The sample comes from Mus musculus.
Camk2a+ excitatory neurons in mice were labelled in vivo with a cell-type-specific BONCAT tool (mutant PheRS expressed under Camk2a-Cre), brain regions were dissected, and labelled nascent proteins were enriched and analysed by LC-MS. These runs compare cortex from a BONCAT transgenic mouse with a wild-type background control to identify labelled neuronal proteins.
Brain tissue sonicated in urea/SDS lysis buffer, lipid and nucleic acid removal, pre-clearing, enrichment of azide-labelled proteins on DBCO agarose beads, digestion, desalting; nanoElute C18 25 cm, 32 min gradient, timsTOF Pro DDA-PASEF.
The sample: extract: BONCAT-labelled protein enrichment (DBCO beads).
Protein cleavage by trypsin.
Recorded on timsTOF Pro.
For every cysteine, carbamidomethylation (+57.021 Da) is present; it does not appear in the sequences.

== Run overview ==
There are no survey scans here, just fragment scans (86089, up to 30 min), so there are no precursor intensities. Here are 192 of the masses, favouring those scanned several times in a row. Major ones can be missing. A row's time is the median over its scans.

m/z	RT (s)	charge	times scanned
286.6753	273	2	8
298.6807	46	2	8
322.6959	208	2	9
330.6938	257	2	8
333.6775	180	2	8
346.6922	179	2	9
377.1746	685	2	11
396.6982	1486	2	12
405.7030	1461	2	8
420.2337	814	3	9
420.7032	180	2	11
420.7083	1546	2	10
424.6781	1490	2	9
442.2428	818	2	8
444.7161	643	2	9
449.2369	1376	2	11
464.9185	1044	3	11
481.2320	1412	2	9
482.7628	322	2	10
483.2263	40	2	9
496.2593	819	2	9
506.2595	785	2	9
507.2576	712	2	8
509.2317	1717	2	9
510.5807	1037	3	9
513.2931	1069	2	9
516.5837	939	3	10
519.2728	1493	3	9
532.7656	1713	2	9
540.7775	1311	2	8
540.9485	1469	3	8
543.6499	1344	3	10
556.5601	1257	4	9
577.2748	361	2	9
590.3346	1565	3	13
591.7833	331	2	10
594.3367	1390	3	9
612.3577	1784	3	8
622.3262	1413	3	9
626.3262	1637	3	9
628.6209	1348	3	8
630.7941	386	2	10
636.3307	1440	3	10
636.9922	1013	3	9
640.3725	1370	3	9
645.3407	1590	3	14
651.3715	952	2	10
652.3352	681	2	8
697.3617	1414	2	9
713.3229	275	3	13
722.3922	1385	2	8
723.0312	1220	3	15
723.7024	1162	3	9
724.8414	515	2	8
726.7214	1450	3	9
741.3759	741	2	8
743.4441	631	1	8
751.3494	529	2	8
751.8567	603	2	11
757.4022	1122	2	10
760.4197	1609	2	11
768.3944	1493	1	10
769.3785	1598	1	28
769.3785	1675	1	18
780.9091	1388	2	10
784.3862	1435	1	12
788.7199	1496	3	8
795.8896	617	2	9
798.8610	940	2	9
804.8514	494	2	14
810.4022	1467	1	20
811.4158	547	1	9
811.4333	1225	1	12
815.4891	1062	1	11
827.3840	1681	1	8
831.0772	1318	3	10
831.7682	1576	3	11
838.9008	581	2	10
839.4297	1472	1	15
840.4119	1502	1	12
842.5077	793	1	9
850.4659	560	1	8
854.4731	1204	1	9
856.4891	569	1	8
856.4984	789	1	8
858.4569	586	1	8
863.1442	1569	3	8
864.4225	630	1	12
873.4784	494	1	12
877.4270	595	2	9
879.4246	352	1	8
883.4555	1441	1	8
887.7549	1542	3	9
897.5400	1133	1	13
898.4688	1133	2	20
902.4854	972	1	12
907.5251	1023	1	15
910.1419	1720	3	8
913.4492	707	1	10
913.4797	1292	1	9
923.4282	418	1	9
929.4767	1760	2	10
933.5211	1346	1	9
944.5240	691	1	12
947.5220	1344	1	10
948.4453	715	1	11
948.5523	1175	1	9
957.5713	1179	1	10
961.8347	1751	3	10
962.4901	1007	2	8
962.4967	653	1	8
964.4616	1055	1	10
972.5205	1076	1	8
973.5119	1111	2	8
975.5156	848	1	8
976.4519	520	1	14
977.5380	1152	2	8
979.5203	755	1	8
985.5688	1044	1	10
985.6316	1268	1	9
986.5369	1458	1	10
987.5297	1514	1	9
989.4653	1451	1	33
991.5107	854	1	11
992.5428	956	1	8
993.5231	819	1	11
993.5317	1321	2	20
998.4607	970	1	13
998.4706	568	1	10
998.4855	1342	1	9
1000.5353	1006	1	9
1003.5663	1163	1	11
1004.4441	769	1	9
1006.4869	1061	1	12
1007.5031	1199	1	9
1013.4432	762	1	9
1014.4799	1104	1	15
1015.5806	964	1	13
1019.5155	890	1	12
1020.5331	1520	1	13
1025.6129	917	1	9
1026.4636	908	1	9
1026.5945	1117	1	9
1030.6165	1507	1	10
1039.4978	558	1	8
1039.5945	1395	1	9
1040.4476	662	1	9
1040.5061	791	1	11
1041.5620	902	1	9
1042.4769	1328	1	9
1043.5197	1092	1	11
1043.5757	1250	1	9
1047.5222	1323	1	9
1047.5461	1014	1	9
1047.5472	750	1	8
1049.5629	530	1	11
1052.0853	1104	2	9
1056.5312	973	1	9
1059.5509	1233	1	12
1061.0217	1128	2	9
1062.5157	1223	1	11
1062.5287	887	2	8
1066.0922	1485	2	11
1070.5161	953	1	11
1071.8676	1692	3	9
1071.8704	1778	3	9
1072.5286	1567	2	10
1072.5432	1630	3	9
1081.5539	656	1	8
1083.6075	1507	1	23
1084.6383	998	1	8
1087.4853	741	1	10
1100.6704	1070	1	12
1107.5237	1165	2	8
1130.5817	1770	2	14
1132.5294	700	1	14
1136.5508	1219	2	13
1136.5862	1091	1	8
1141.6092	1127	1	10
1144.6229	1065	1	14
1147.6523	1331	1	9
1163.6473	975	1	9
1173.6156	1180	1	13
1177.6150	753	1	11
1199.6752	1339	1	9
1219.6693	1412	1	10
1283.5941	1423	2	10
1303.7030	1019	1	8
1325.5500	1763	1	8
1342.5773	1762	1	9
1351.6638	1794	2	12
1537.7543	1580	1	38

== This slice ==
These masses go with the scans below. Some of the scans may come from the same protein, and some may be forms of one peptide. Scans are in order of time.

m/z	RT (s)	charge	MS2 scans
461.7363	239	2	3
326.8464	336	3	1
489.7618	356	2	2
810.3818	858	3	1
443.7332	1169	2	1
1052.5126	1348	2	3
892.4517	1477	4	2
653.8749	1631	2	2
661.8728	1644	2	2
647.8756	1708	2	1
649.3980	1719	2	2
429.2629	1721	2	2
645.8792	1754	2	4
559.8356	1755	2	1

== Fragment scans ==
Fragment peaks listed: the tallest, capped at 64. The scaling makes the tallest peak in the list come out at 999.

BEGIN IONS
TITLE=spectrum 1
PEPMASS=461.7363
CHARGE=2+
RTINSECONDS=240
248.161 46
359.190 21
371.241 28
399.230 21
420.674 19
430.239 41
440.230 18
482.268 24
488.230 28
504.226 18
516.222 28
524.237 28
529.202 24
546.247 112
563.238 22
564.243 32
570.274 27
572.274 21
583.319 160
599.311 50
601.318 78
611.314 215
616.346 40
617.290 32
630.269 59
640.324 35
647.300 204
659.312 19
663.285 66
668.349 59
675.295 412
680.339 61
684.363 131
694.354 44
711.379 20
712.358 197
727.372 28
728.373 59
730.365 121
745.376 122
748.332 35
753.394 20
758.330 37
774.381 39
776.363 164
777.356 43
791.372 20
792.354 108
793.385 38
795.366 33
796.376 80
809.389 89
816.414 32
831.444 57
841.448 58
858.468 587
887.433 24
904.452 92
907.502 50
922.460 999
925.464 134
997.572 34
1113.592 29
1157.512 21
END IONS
Annotated peaks: 248.16 [y2 +TK], 524.24 [y4 +M[Oxidation]E], 680.34 [y5 +R], 809.39 [y6 +E], 399.23 [b3 +LER], 776.36 [b6 +M[Oxidation]ET], 359.19 [y3-H2O], 616.35 [y5-CH4SO], 791.37 [y6-H2O], 792.35 [y6-NH3], 611.31 [b5-CH4SO], 712.36 [b6-CH4SO], 371.24 [a3]
Best hit: LERM[Oxidation]ETK - 90%
Protein: Cytosolic acyl coenzyme A thioester hydrolase (Acot7, Q91V12)

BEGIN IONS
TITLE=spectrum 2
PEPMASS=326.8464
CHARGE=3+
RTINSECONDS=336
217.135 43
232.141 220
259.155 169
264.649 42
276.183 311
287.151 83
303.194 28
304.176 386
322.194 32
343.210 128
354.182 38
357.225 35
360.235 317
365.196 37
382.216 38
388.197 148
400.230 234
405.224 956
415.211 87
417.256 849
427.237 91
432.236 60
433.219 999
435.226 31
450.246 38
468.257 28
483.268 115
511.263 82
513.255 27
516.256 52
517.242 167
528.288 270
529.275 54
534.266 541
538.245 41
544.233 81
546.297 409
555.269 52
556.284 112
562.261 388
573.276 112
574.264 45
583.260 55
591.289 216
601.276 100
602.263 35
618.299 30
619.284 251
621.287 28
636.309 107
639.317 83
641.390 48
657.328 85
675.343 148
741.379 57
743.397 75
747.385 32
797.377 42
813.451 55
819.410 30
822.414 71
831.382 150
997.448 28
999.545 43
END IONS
Annotated peaks: 232.14 [y2 +GR], 360.24 [y3 +K], 417.26 [y4 +G], 546.30 [y5 +E], 675.34 [y6 +E], 822.41 [y7 +F], 304.18 [b2 +RF], 433.22 [b3 +E], 562.26 [b4 +E], 619.28 [b5 +G], 747.39 [b6 +K], 343.21 [y3-NH3], 400.23 [y4-NH3], 528.29 [y5-H2O], 529.28 [y5-NH3], 264.65 [y5-H2O 2+], 657.33 [y6-H2O], 287.15 [b2-NH3], 415.21 [b3-H2O], 601.28 [b5-H2O], 602.26 [b5-NH3], 276.18 [a2], 405.22 [a3], 534.27 [a4], 591.29 [a5]
Best hit: RFEEGKGR - 90%
Protein: Cytosolic acyl coenzyme A thioester hydrolase (Acot7, Q91V12)

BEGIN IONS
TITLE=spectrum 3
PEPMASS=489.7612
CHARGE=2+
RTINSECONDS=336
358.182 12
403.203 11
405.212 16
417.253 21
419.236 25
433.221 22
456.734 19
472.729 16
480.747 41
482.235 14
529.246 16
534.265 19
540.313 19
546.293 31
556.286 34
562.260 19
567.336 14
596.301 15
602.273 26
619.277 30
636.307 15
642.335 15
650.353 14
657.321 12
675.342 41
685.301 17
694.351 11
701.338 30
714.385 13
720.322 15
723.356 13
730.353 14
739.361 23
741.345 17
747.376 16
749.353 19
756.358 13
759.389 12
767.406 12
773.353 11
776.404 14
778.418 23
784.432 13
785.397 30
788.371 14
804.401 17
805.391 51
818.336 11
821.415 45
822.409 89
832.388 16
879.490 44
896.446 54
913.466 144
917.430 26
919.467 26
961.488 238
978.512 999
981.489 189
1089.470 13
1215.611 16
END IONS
Same neutral mass as scan 2, in a different charge state and at about the same time. The peaks in common include that scan's b3, b4, b5, b6, y4, y5, y6 and y7.
Annotated peaks: 417.25 [y4], 546.29 [y5 +E], 675.34 [y6 +E], 822.41 [y7 +F], 433.22 [b3 +RFE], 562.26 [b4 +E], 619.28 [b5 +G], 747.38 [b6 +K], 804.40 [b7 +G], 657.32 [y6-H2O], 805.39 [y7-NH3], 403.20 [y7-NH3 2+], 730.35 [b6-NH3], 534.27 [a4], 776.40 [a7], 480.75 [parent-H2O 2+], 978.51 [parent]
Best hit: RFEEGKGR - 90%
Protein: Cytosolic acyl coenzyme A thioester hydrolase (Acot7, Q91V12)

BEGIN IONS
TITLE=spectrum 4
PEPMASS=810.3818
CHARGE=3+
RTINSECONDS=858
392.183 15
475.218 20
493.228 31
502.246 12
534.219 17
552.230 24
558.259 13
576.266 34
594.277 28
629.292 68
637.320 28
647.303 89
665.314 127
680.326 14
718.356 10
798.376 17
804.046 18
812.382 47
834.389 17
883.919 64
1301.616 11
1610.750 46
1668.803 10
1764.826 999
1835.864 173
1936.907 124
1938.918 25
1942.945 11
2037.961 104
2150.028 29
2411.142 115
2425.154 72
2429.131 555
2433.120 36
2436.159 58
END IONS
Annotated peaks: 1301.62 [y10], 1610.75 [y13 +PPD], 834.39 [y14 2+ +G], 1764.83 [y15 +P], 1835.86 [y16 +A], 1936.91 [y17 +T], 2037.96 [y18 +T], 392.18 [b3 +YDI], 493.23 [b4 +T], 594.28 [b5 +T], 665.31 [b6 +A], 883.92 [b16 2+], 475.22 [b4-H2O], 576.27 [b5-H2O], 647.30 [b6-H2O], 637.32 [a6], 2429.13 [parent]
Best hit: YDITTAPGPPDQCRPPQVTCR - 90%
Protein: Fibronectin type-III domain-containing protein 3A (Fndc3a, Q8BX90)

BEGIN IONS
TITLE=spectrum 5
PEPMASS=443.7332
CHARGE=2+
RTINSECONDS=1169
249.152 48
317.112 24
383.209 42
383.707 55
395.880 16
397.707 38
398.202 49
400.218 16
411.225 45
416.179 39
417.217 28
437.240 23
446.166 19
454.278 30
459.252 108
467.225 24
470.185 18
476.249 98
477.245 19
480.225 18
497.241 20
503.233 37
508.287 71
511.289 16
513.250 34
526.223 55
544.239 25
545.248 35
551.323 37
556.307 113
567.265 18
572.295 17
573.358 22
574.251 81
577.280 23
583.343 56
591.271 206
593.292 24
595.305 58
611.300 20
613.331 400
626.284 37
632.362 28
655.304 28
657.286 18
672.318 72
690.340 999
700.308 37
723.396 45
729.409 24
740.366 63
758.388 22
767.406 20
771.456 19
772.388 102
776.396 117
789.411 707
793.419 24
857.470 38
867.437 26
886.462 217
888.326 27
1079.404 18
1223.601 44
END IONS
Annotated peaks: 476.25 [y4], 591.27 [y5 +D], 690.34 [y6 +V], 789.41 [y7 +V], 411.23 [b4], 740.37 [b7 +NSQ], 574.25 [y5-NH3], 672.32 [y6-H2O], 772.39 [y7-NH3], 886.46 [parent], 317.11 [internal DNS], 416.18 [internal VDNS]
Best hit: PVVDNSQK - 98%
Protein: Cytosolic acyl coenzyme A thioester hydrolase (Acot7, Q91V12)

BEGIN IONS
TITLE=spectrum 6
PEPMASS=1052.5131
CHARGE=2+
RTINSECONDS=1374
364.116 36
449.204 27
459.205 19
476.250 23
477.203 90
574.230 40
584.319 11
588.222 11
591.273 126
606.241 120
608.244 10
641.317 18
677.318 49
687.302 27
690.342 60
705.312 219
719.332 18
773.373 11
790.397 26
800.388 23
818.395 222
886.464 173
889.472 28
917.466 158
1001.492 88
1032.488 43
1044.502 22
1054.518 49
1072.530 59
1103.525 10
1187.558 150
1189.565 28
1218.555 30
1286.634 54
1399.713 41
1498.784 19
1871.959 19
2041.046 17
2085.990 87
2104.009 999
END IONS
Relative to scan 5, the neutral mass is about 1217.56 Da heavier. The peaks in common include that scan's y4, y5 and y6.
Annotated peaks: 476.25 [y4], 591.27 [y5 +D], 690.34 [y6 +V], 886.46 [y8 +PV], 1001.49 [y9 +D], 1072.53 [y10 +A], 1187.56 [y11 +D], 1286.63 [y12 +V], 1399.71 [y13 +L], 1498.78 [y14 +V], 364.12 [b3 +SM[Oxidation]E], 477.20 [b4 +I], 606.24 [b5 +E], 705.31 [b6 +V], 818.40 [b7 +L], 917.47 [b8 +V], 1032.49 [b9 +D], 1103.53 [b10 +A], 1218.56 [b11 +D], 1054.52 [y10-H2O], 641.32 [b6-CH4SO], 687.30 [b6-H2O], 800.39 [b7-H2O], 449.20 [a4], 677.32 [a6], 790.40 [a7], 889.47 [a8], 2104.01 [parent]
Best hit: SM[Oxidation]EIEVLVDADPVVDNSQK - 99%
Protein: Cytosolic acyl coenzyme A thioester hydrolase (Acot7, Q91V12)

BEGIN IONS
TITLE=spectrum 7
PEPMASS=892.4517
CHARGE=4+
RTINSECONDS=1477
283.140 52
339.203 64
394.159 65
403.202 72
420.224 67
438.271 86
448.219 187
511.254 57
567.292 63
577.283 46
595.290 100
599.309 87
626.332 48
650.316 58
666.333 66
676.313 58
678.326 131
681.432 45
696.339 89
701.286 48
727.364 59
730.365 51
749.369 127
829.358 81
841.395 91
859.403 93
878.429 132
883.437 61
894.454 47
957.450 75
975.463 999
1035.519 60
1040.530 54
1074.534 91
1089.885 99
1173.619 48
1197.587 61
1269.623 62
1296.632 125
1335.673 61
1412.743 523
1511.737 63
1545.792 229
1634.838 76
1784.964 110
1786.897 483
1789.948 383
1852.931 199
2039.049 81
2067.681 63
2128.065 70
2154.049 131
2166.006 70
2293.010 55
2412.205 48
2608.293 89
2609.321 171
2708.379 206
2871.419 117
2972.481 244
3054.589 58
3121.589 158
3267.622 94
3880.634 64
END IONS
Annotated peaks: 749.37 [y6], 975.46 [y8 +PE], 1074.53 [y9 +V], 1412.74 [y12 +PQL], 1852.93 [y16], 2609.32 [y23], 2708.38 [y24 +V], 2871.42 [y25 +Y], 2972.48 [y26 +T], 1040.53 [y27 3+ +F], 448.22 [b5], 595.29 [b6 +F], 696.34 [b7 +T], 859.40 [b8 +Y], 957.45 [y8-H2O], 1296.63 [y23-NH3 2+], 283.14 [b4-H2O], 577.28 [b6-H2O], 678.33 [b7-H2O], 841.40 [b8-H2O], 1511.74 [b14-H2O], 420.22 [a5], 567.29 [a6], 339.20 [internal PQL], 438.27 [internal VPQL], 511.25 [internal FTYV], 666.33 [internal PM[Oxidation]PVPQ]
Best hit: AASAFFTYVSLNQEGKPM[Oxidation]PVPQLVPETEDEKK - 90%
Protein: Cytosolic acyl coenzyme A thioester hydrolase (Acot7, Q91V12)

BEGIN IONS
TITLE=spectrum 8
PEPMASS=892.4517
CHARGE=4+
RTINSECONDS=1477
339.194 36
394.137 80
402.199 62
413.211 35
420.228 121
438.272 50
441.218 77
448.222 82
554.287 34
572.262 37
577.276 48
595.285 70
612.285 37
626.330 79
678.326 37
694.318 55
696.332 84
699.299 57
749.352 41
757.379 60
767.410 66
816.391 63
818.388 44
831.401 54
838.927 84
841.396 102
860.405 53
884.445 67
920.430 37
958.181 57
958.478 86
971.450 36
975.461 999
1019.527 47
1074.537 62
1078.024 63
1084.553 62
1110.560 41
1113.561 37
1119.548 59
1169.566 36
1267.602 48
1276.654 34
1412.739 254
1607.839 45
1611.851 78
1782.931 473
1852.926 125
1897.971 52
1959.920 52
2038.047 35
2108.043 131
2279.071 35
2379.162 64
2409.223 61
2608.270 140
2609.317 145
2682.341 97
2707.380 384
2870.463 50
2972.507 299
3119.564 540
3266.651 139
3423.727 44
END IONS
The same precursor as scan 7 and at about the same time. The peaks in common include that scan's b6, b7, y8, y9, y12, y16, y23 and y26.
Annotated peaks: 975.46 [y8], 1074.54 [y9 +V], 1412.74 [y12 +PQL], 1852.93 [y16], 2038.05 [y18 +GK], 1019.53 [y18 2+], 2409.22 [y21 +NQE], 2609.32 [y23 +SL], 2972.51 [y26 +TYV], 3119.56 [y27 +F], 3266.65 [y28 +F], 448.22 [b5], 595.29 [b6 +F], 696.33 [b7 +T], 958.48 [b9 +YV], 1078.02 [b20 2+], 860.41 [y7-H2O], 577.28 [b6-H2O], 678.33 [b7-H2O], 841.40 [b8-H2O], 971.45 [b18-NH3 2+], 420.23 [a5], 438.27 [internal VPQL], 441.22 [internal PM[Oxidation]PV]
Best hit: AASAFFTYVSLNQEGKPM[Oxidation]PVPQLVPETEDEKK - 90%
Protein: Cytosolic acyl coenzyme A thioester hydrolase (Acot7, Q91V12)

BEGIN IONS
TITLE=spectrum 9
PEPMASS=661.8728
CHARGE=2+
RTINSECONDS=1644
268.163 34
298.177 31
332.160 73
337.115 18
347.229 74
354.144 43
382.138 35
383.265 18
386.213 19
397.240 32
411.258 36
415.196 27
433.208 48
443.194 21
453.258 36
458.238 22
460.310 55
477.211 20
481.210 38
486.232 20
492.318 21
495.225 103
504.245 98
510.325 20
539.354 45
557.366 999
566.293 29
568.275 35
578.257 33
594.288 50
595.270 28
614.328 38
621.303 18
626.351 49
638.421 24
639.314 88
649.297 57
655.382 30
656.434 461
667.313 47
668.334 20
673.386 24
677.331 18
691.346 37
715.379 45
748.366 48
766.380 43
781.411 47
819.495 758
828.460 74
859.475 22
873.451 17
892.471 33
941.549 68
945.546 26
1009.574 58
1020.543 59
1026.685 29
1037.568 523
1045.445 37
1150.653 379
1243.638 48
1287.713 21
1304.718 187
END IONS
Annotated peaks: 347.23 [y3 +SLK], 460.31 [y4 +L], 557.37 [y5 +P], 656.43 [y6 +V], 819.50 [y7 +Y], 1037.57 [y8 +W[Dioxidation]], 1150.65 [y9 +L], 626.35 [y10 2+ +T], 504.25 [b4], 667.31 [b5 +Y], 766.38 [b6 +V], 539.35 [y5-H2O], 638.42 [y6-H2O], 1020.54 [y8-NH3], 268.16 [b3-H2O], 486.23 [b4-H2O], 649.30 [b5-H2O], 748.37 [b6-H2O], 639.31 [a5], 298.18 [internal PLS], 332.16 [internal LW[Dioxidation]], 354.14 [internal W[Dioxidation]Y-CO], 382.14 [internal W[Dioxidation]Y], 411.26 [internal PLSL], 415.20 [internal TLW[Dioxidation]-H2O], 433.21 [internal TLW[Dioxidation]], 481.21 [internal W[Dioxidation]YV], 495.23 [internal LW[Dioxidation]Y], 578.26 [internal W[Dioxidation]YVP], 594.29 [internal LW[Dioxidation]YV]
Best hit: ATLW[Dioxidation]YVPLSLK - 90%
Protein: Cytosolic acyl coenzyme A thioester hydrolase (Acot7, Q91V12)

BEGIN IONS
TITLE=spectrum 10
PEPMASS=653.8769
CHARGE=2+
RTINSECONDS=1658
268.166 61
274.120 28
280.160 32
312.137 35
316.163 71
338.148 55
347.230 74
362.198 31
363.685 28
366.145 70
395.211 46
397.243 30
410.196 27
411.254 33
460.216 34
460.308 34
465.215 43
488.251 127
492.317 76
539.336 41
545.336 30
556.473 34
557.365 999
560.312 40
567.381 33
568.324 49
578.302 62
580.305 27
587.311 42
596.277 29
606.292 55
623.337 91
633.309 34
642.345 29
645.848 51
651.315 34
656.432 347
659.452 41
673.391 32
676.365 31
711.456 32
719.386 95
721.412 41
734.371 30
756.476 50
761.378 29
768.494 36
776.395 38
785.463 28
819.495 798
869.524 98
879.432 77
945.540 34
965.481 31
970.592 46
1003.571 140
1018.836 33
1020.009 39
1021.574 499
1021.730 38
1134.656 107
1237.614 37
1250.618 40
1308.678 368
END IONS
Compared with scan 9, this peptide measures about 15.99 Da lighter. Recurring here: that scan's y3, y4, y5, y6 and y7. Shifted by that mass: that scan's b4 to 488.25, b5 to 651.32, y8 to 1021.57, y9 to 1134.66.
Annotated peaks: 347.23 [y3 +SLK], 460.31 [y4 +L], 557.37 [y5 +P], 656.43 [y6 +V], 819.50 [y7 +Y], 1021.57 [y8 +W[Oxidation]], 1134.66 [y9 +L], 488.25 [b4], 651.32 [b5 +Y], 1003.57 [y8-H2O], 268.17 [b3-H2O], 633.31 [b5-H2O], 316.16 [internal LW[Oxidation]], 338.15 [internal W[Oxidation]Y-CO], 366.15 [internal W[Oxidation]Y], 397.24 [internal VPLS], 465.22 [internal W[Oxidation]YV]
Best hit: ATLW[Oxidation]YVPLSLK - 90%
Protein: Cytosolic acyl coenzyme A thioester hydrolase (Acot7, Q91V12)

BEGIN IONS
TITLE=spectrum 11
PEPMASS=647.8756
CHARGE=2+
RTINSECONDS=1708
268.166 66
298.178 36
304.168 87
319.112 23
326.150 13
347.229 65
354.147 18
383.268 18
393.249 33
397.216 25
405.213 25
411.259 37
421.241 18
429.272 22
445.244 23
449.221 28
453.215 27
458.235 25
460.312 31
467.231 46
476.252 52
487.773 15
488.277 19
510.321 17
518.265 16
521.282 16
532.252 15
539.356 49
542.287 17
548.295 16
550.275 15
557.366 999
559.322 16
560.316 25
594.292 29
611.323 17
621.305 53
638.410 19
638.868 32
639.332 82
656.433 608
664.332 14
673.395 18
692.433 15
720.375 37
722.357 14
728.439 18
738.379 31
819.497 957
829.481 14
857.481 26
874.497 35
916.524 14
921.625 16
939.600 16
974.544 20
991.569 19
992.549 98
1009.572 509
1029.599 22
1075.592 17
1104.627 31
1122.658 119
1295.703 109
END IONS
Relative to scan 10, this peptide measures about 12.00 Da lighter. The peaks in common include scan 10's y3, y4, y5, y6 and y7. Moved by the same mass: that scan's b4 to 476.25, y8 to 1009.57, y9 to 1122.66.
Annotated peaks: 347.23 [y3 +SLK], 460.31 [y4 +L], 557.37 [y5 +P], 656.43 [y6 +V], 819.50 [y7 +Y], 1009.57 [y8 +W[Trp->Kynurenin]], 1122.66 [y9 +L], 476.25 [b4], 738.38 [b6 +YV], 539.36 [y5-H2O], 991.57 [y8-H2O], 992.55 [y8-NH3], 268.17 [b3-H2O], 458.24 [b4-H2O], 621.31 [b5-H2O], 720.38 [b6-H2O], 638.87 [parent-H2O 2+], 298.18 [internal PLS], 304.17 [internal LW[Trp->Kynurenin]], 326.15 [internal W[Trp->Kynurenin]Y-CO], 354.15 [internal W[Trp->Kynurenin]Y], 405.21 [internal TLW[Trp->Kynurenin]], 411.26 [internal PLSL], 453.22 [internal W[Trp->Kynurenin]YV], 467.23 [internal LW[Trp->Kynurenin]Y]
Best hit: ATLW[Trp->Kynurenin]YVPLSLK - 90%
Protein: Cytosolic acyl coenzyme A thioester hydrolase (Acot7, Q91V12)

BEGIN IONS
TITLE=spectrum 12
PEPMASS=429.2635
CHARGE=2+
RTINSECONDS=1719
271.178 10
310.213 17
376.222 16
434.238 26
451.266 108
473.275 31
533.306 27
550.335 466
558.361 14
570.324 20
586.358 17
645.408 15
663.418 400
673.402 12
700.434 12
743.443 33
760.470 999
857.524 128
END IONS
Annotated peaks: 451.27 [y3 +YLR], 550.34 [y4 +V], 663.42 [y5 +I], 760.47 [y6 +P], 570.32 [b5], 271.18 [y2-NH3], 434.24 [y3-NH3], 533.31 [y4-NH3], 743.44 [y6-NH3], 857.52 [parent], 310.21 [internal PIV], 376.22 [internal IVY], 473.28 [internal PIVY], 586.36 [internal PIVYL]
Best hit: PPIVYLR - 99%
Protein: Cytosolic acyl coenzyme A thioester hydrolase (Acot7, Q91V12)

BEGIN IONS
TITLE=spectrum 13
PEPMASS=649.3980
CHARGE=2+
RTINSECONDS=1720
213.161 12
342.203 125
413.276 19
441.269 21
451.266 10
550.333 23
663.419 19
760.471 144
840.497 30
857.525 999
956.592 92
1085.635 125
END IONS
Relative to scan 12, the neutral mass is about 440.27 Da heavier. The peaks in common include that scan's y3, y4, y5 and y6.
Annotated peaks: 451.27 [y3 +YLR], 550.33 [y4 +V], 663.42 [y5 +I], 760.47 [y6 +P], 857.53 [y7 +P], 956.59 [y8 +V], 1085.64 [y9 +E], 213.16 [b2 +VL], 342.20 [b3 +E], 441.27 [b4 +V], 840.50 [y7-NH3], 413.28 [a4]
Best hit: VLEVPPIVYLR - 99%
Protein: Cytosolic acyl coenzyme A thioester hydrolase (Acot7, Q91V12)

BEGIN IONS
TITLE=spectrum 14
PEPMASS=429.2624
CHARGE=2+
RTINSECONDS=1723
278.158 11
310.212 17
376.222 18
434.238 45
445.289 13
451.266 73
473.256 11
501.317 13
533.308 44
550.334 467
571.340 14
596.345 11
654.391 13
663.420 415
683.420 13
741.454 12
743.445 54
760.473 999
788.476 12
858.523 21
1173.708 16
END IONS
Same precursor as scan 12 and at about the same time. Shared peaks include that scan's y3, y4, y5 and y6.
Annotated peaks: 451.27 [y3 +YLR], 550.33 [y4 +V], 663.42 [y5 +I], 760.47 [y6 +P], 683.42 [b6], 434.24 [y3-NH3], 533.31 [y4-NH3], 743.45 [y6-NH3], 310.21 [internal PIV], 376.22 [internal IVY]
Best hit: PPIVYLR - 90%
Protein: Cytosolic acyl coenzyme A thioester hydrolase (Acot7, Q91V12)

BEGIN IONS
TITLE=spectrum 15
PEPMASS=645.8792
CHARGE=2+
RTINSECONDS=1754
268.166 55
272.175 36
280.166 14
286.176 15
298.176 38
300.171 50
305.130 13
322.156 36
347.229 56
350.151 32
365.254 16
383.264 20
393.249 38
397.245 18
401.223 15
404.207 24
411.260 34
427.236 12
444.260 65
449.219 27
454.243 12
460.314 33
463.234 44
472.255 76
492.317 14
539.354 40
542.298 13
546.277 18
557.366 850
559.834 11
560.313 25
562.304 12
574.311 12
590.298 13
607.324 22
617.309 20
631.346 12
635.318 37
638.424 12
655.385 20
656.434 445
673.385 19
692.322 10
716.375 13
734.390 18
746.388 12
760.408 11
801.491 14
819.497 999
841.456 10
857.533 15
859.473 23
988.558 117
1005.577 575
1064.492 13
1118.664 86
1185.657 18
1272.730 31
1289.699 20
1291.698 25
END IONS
Relative to scan 11, the neutral mass is about 3.99 Da lighter. The peaks in common include that scan's y3, y4, y5, y6 and y7. Shifted by that mass: that scan's b4 to 472.26, b6 to 734.39, y8 to 1005.58, y9 to 1118.66.
Annotated peaks: 347.23 [y3 +SLK], 460.31 [y4 +L], 557.37 [y5 +P], 656.43 [y6 +V], 819.50 [y7 +Y], 1005.58 [y8 +W], 1118.66 [y9 +L], 559.83 [y9 2+], 286.18 [b3 +ATL], 472.26 [b4 +W], 635.32 [b5 +Y], 734.39 [b6 +V], 539.35 [y5-H2O], 638.42 [y6-H2O], 801.49 [y7-H2O], 988.56 [y8-NH3], 268.17 [b3-H2O], 454.24 [b4-H2O], 617.31 [b5-H2O], 716.38 [b6-H2O], 444.26 [a4], 607.32 [a5], 272.18 [internal LW-CO], 280.17 [internal PLS-H2O], 298.18 [internal PLS], 300.17 [internal LW], 322.16 [internal WY-CO], 350.15 [internal WY], 397.25 [internal VPLS], 411.26 [internal PLSL], 449.22 [internal WYV], 463.23 [internal LWY], 562.30 [internal LWYV]
Best hit: ATLWYVPLSLK - 99%
Protein: Cytosolic acyl coenzyme A thioester hydrolase (Acot7, Q91V12)

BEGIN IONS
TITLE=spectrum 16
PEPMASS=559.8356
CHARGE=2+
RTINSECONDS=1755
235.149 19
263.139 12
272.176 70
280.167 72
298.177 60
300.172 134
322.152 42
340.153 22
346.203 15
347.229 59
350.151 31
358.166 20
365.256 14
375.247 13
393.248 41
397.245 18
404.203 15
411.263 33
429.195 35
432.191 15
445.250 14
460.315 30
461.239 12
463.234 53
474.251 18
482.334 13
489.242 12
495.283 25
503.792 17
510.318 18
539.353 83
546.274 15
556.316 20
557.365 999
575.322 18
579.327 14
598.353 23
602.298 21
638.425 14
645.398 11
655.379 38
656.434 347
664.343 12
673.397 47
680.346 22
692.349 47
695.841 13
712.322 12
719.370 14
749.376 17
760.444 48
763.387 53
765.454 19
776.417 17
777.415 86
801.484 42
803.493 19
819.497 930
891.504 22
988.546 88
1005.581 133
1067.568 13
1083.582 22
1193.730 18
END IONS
Relative to scan 15, this peptide measures about 172.09 Da lighter. Shared peaks include scan 15's y3, y4, y5, y6, y7 and y8. Shifted by that mass: scan 15's b4 to 300.17 (b2 here), b5 to 463.23 (b3 here).
Annotated peaks: 347.23 [y3 +SLK], 460.32 [y4 +L], 557.37 [y5 +P], 656.43 [y6 +V], 819.50 [y7 +Y], 1005.58 [y8 +W], 300.17 [b2 +LW], 463.23 [b3 +Y], 539.35 [y5-H2O], 638.43 [y6-H2O], 801.48 [y7-H2O], 988.55 [y8-NH3], 272.18 [a2], 263.14 [internal YV], 280.17 [internal PLS-H2O], 298.18 [internal PLS], 350.15 [internal WY], 397.25 [internal VPLS], 411.26 [internal PLSL], 546.27 [internal WYVP]
Best hit: LWYVPLSLK - 99%
Protein: Cytosolic acyl coenzyme A thioester hydrolase (Acot7, Q91V12)

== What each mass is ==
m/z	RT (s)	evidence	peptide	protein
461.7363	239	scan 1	LERM[Oxidation]ETK	Acot7
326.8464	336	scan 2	RFEEGKGR	Acot7
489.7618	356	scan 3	RFEEGKGR	Acot7
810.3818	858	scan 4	YDITTAPGPPDQCRPPQVTCR	Fndc3a
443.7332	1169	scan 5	PVVDNSQK	Acot7
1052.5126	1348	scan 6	SM[Oxidation]EIEVLVDADPVVDNSQK	Acot7
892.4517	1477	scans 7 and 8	AASAFFTYVSLNQEGKPM[Oxidation]PVPQLVPETEDEKK	Acot7
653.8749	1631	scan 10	ATLW[Oxidation]YVPLSLK	Acot7
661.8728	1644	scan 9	ATLW[Dioxidation]YVPLSLK	Acot7
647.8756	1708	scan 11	ATLW[Trp->Kynurenin]YVPLSLK	Acot7
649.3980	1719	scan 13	VLEVPPIVYLR	Acot7
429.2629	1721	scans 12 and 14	PPIVYLR	Acot7
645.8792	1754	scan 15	ATLWYVPLSLK	Acot7
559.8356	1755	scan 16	LWYVPLSLK	Acot7

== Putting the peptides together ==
- Scans 1, 2, 3, 5, 6, 7, 8, 9, 10, 11, 12, 13, 14, 15 and 16: 9 peptides of Cytosolic acyl coenzyme A thioester hydrolase (Acot7, Q91V12). These scans cover residues 159-169, 174-184, 200-206, 304-322 and 326-365 of its 381 residues.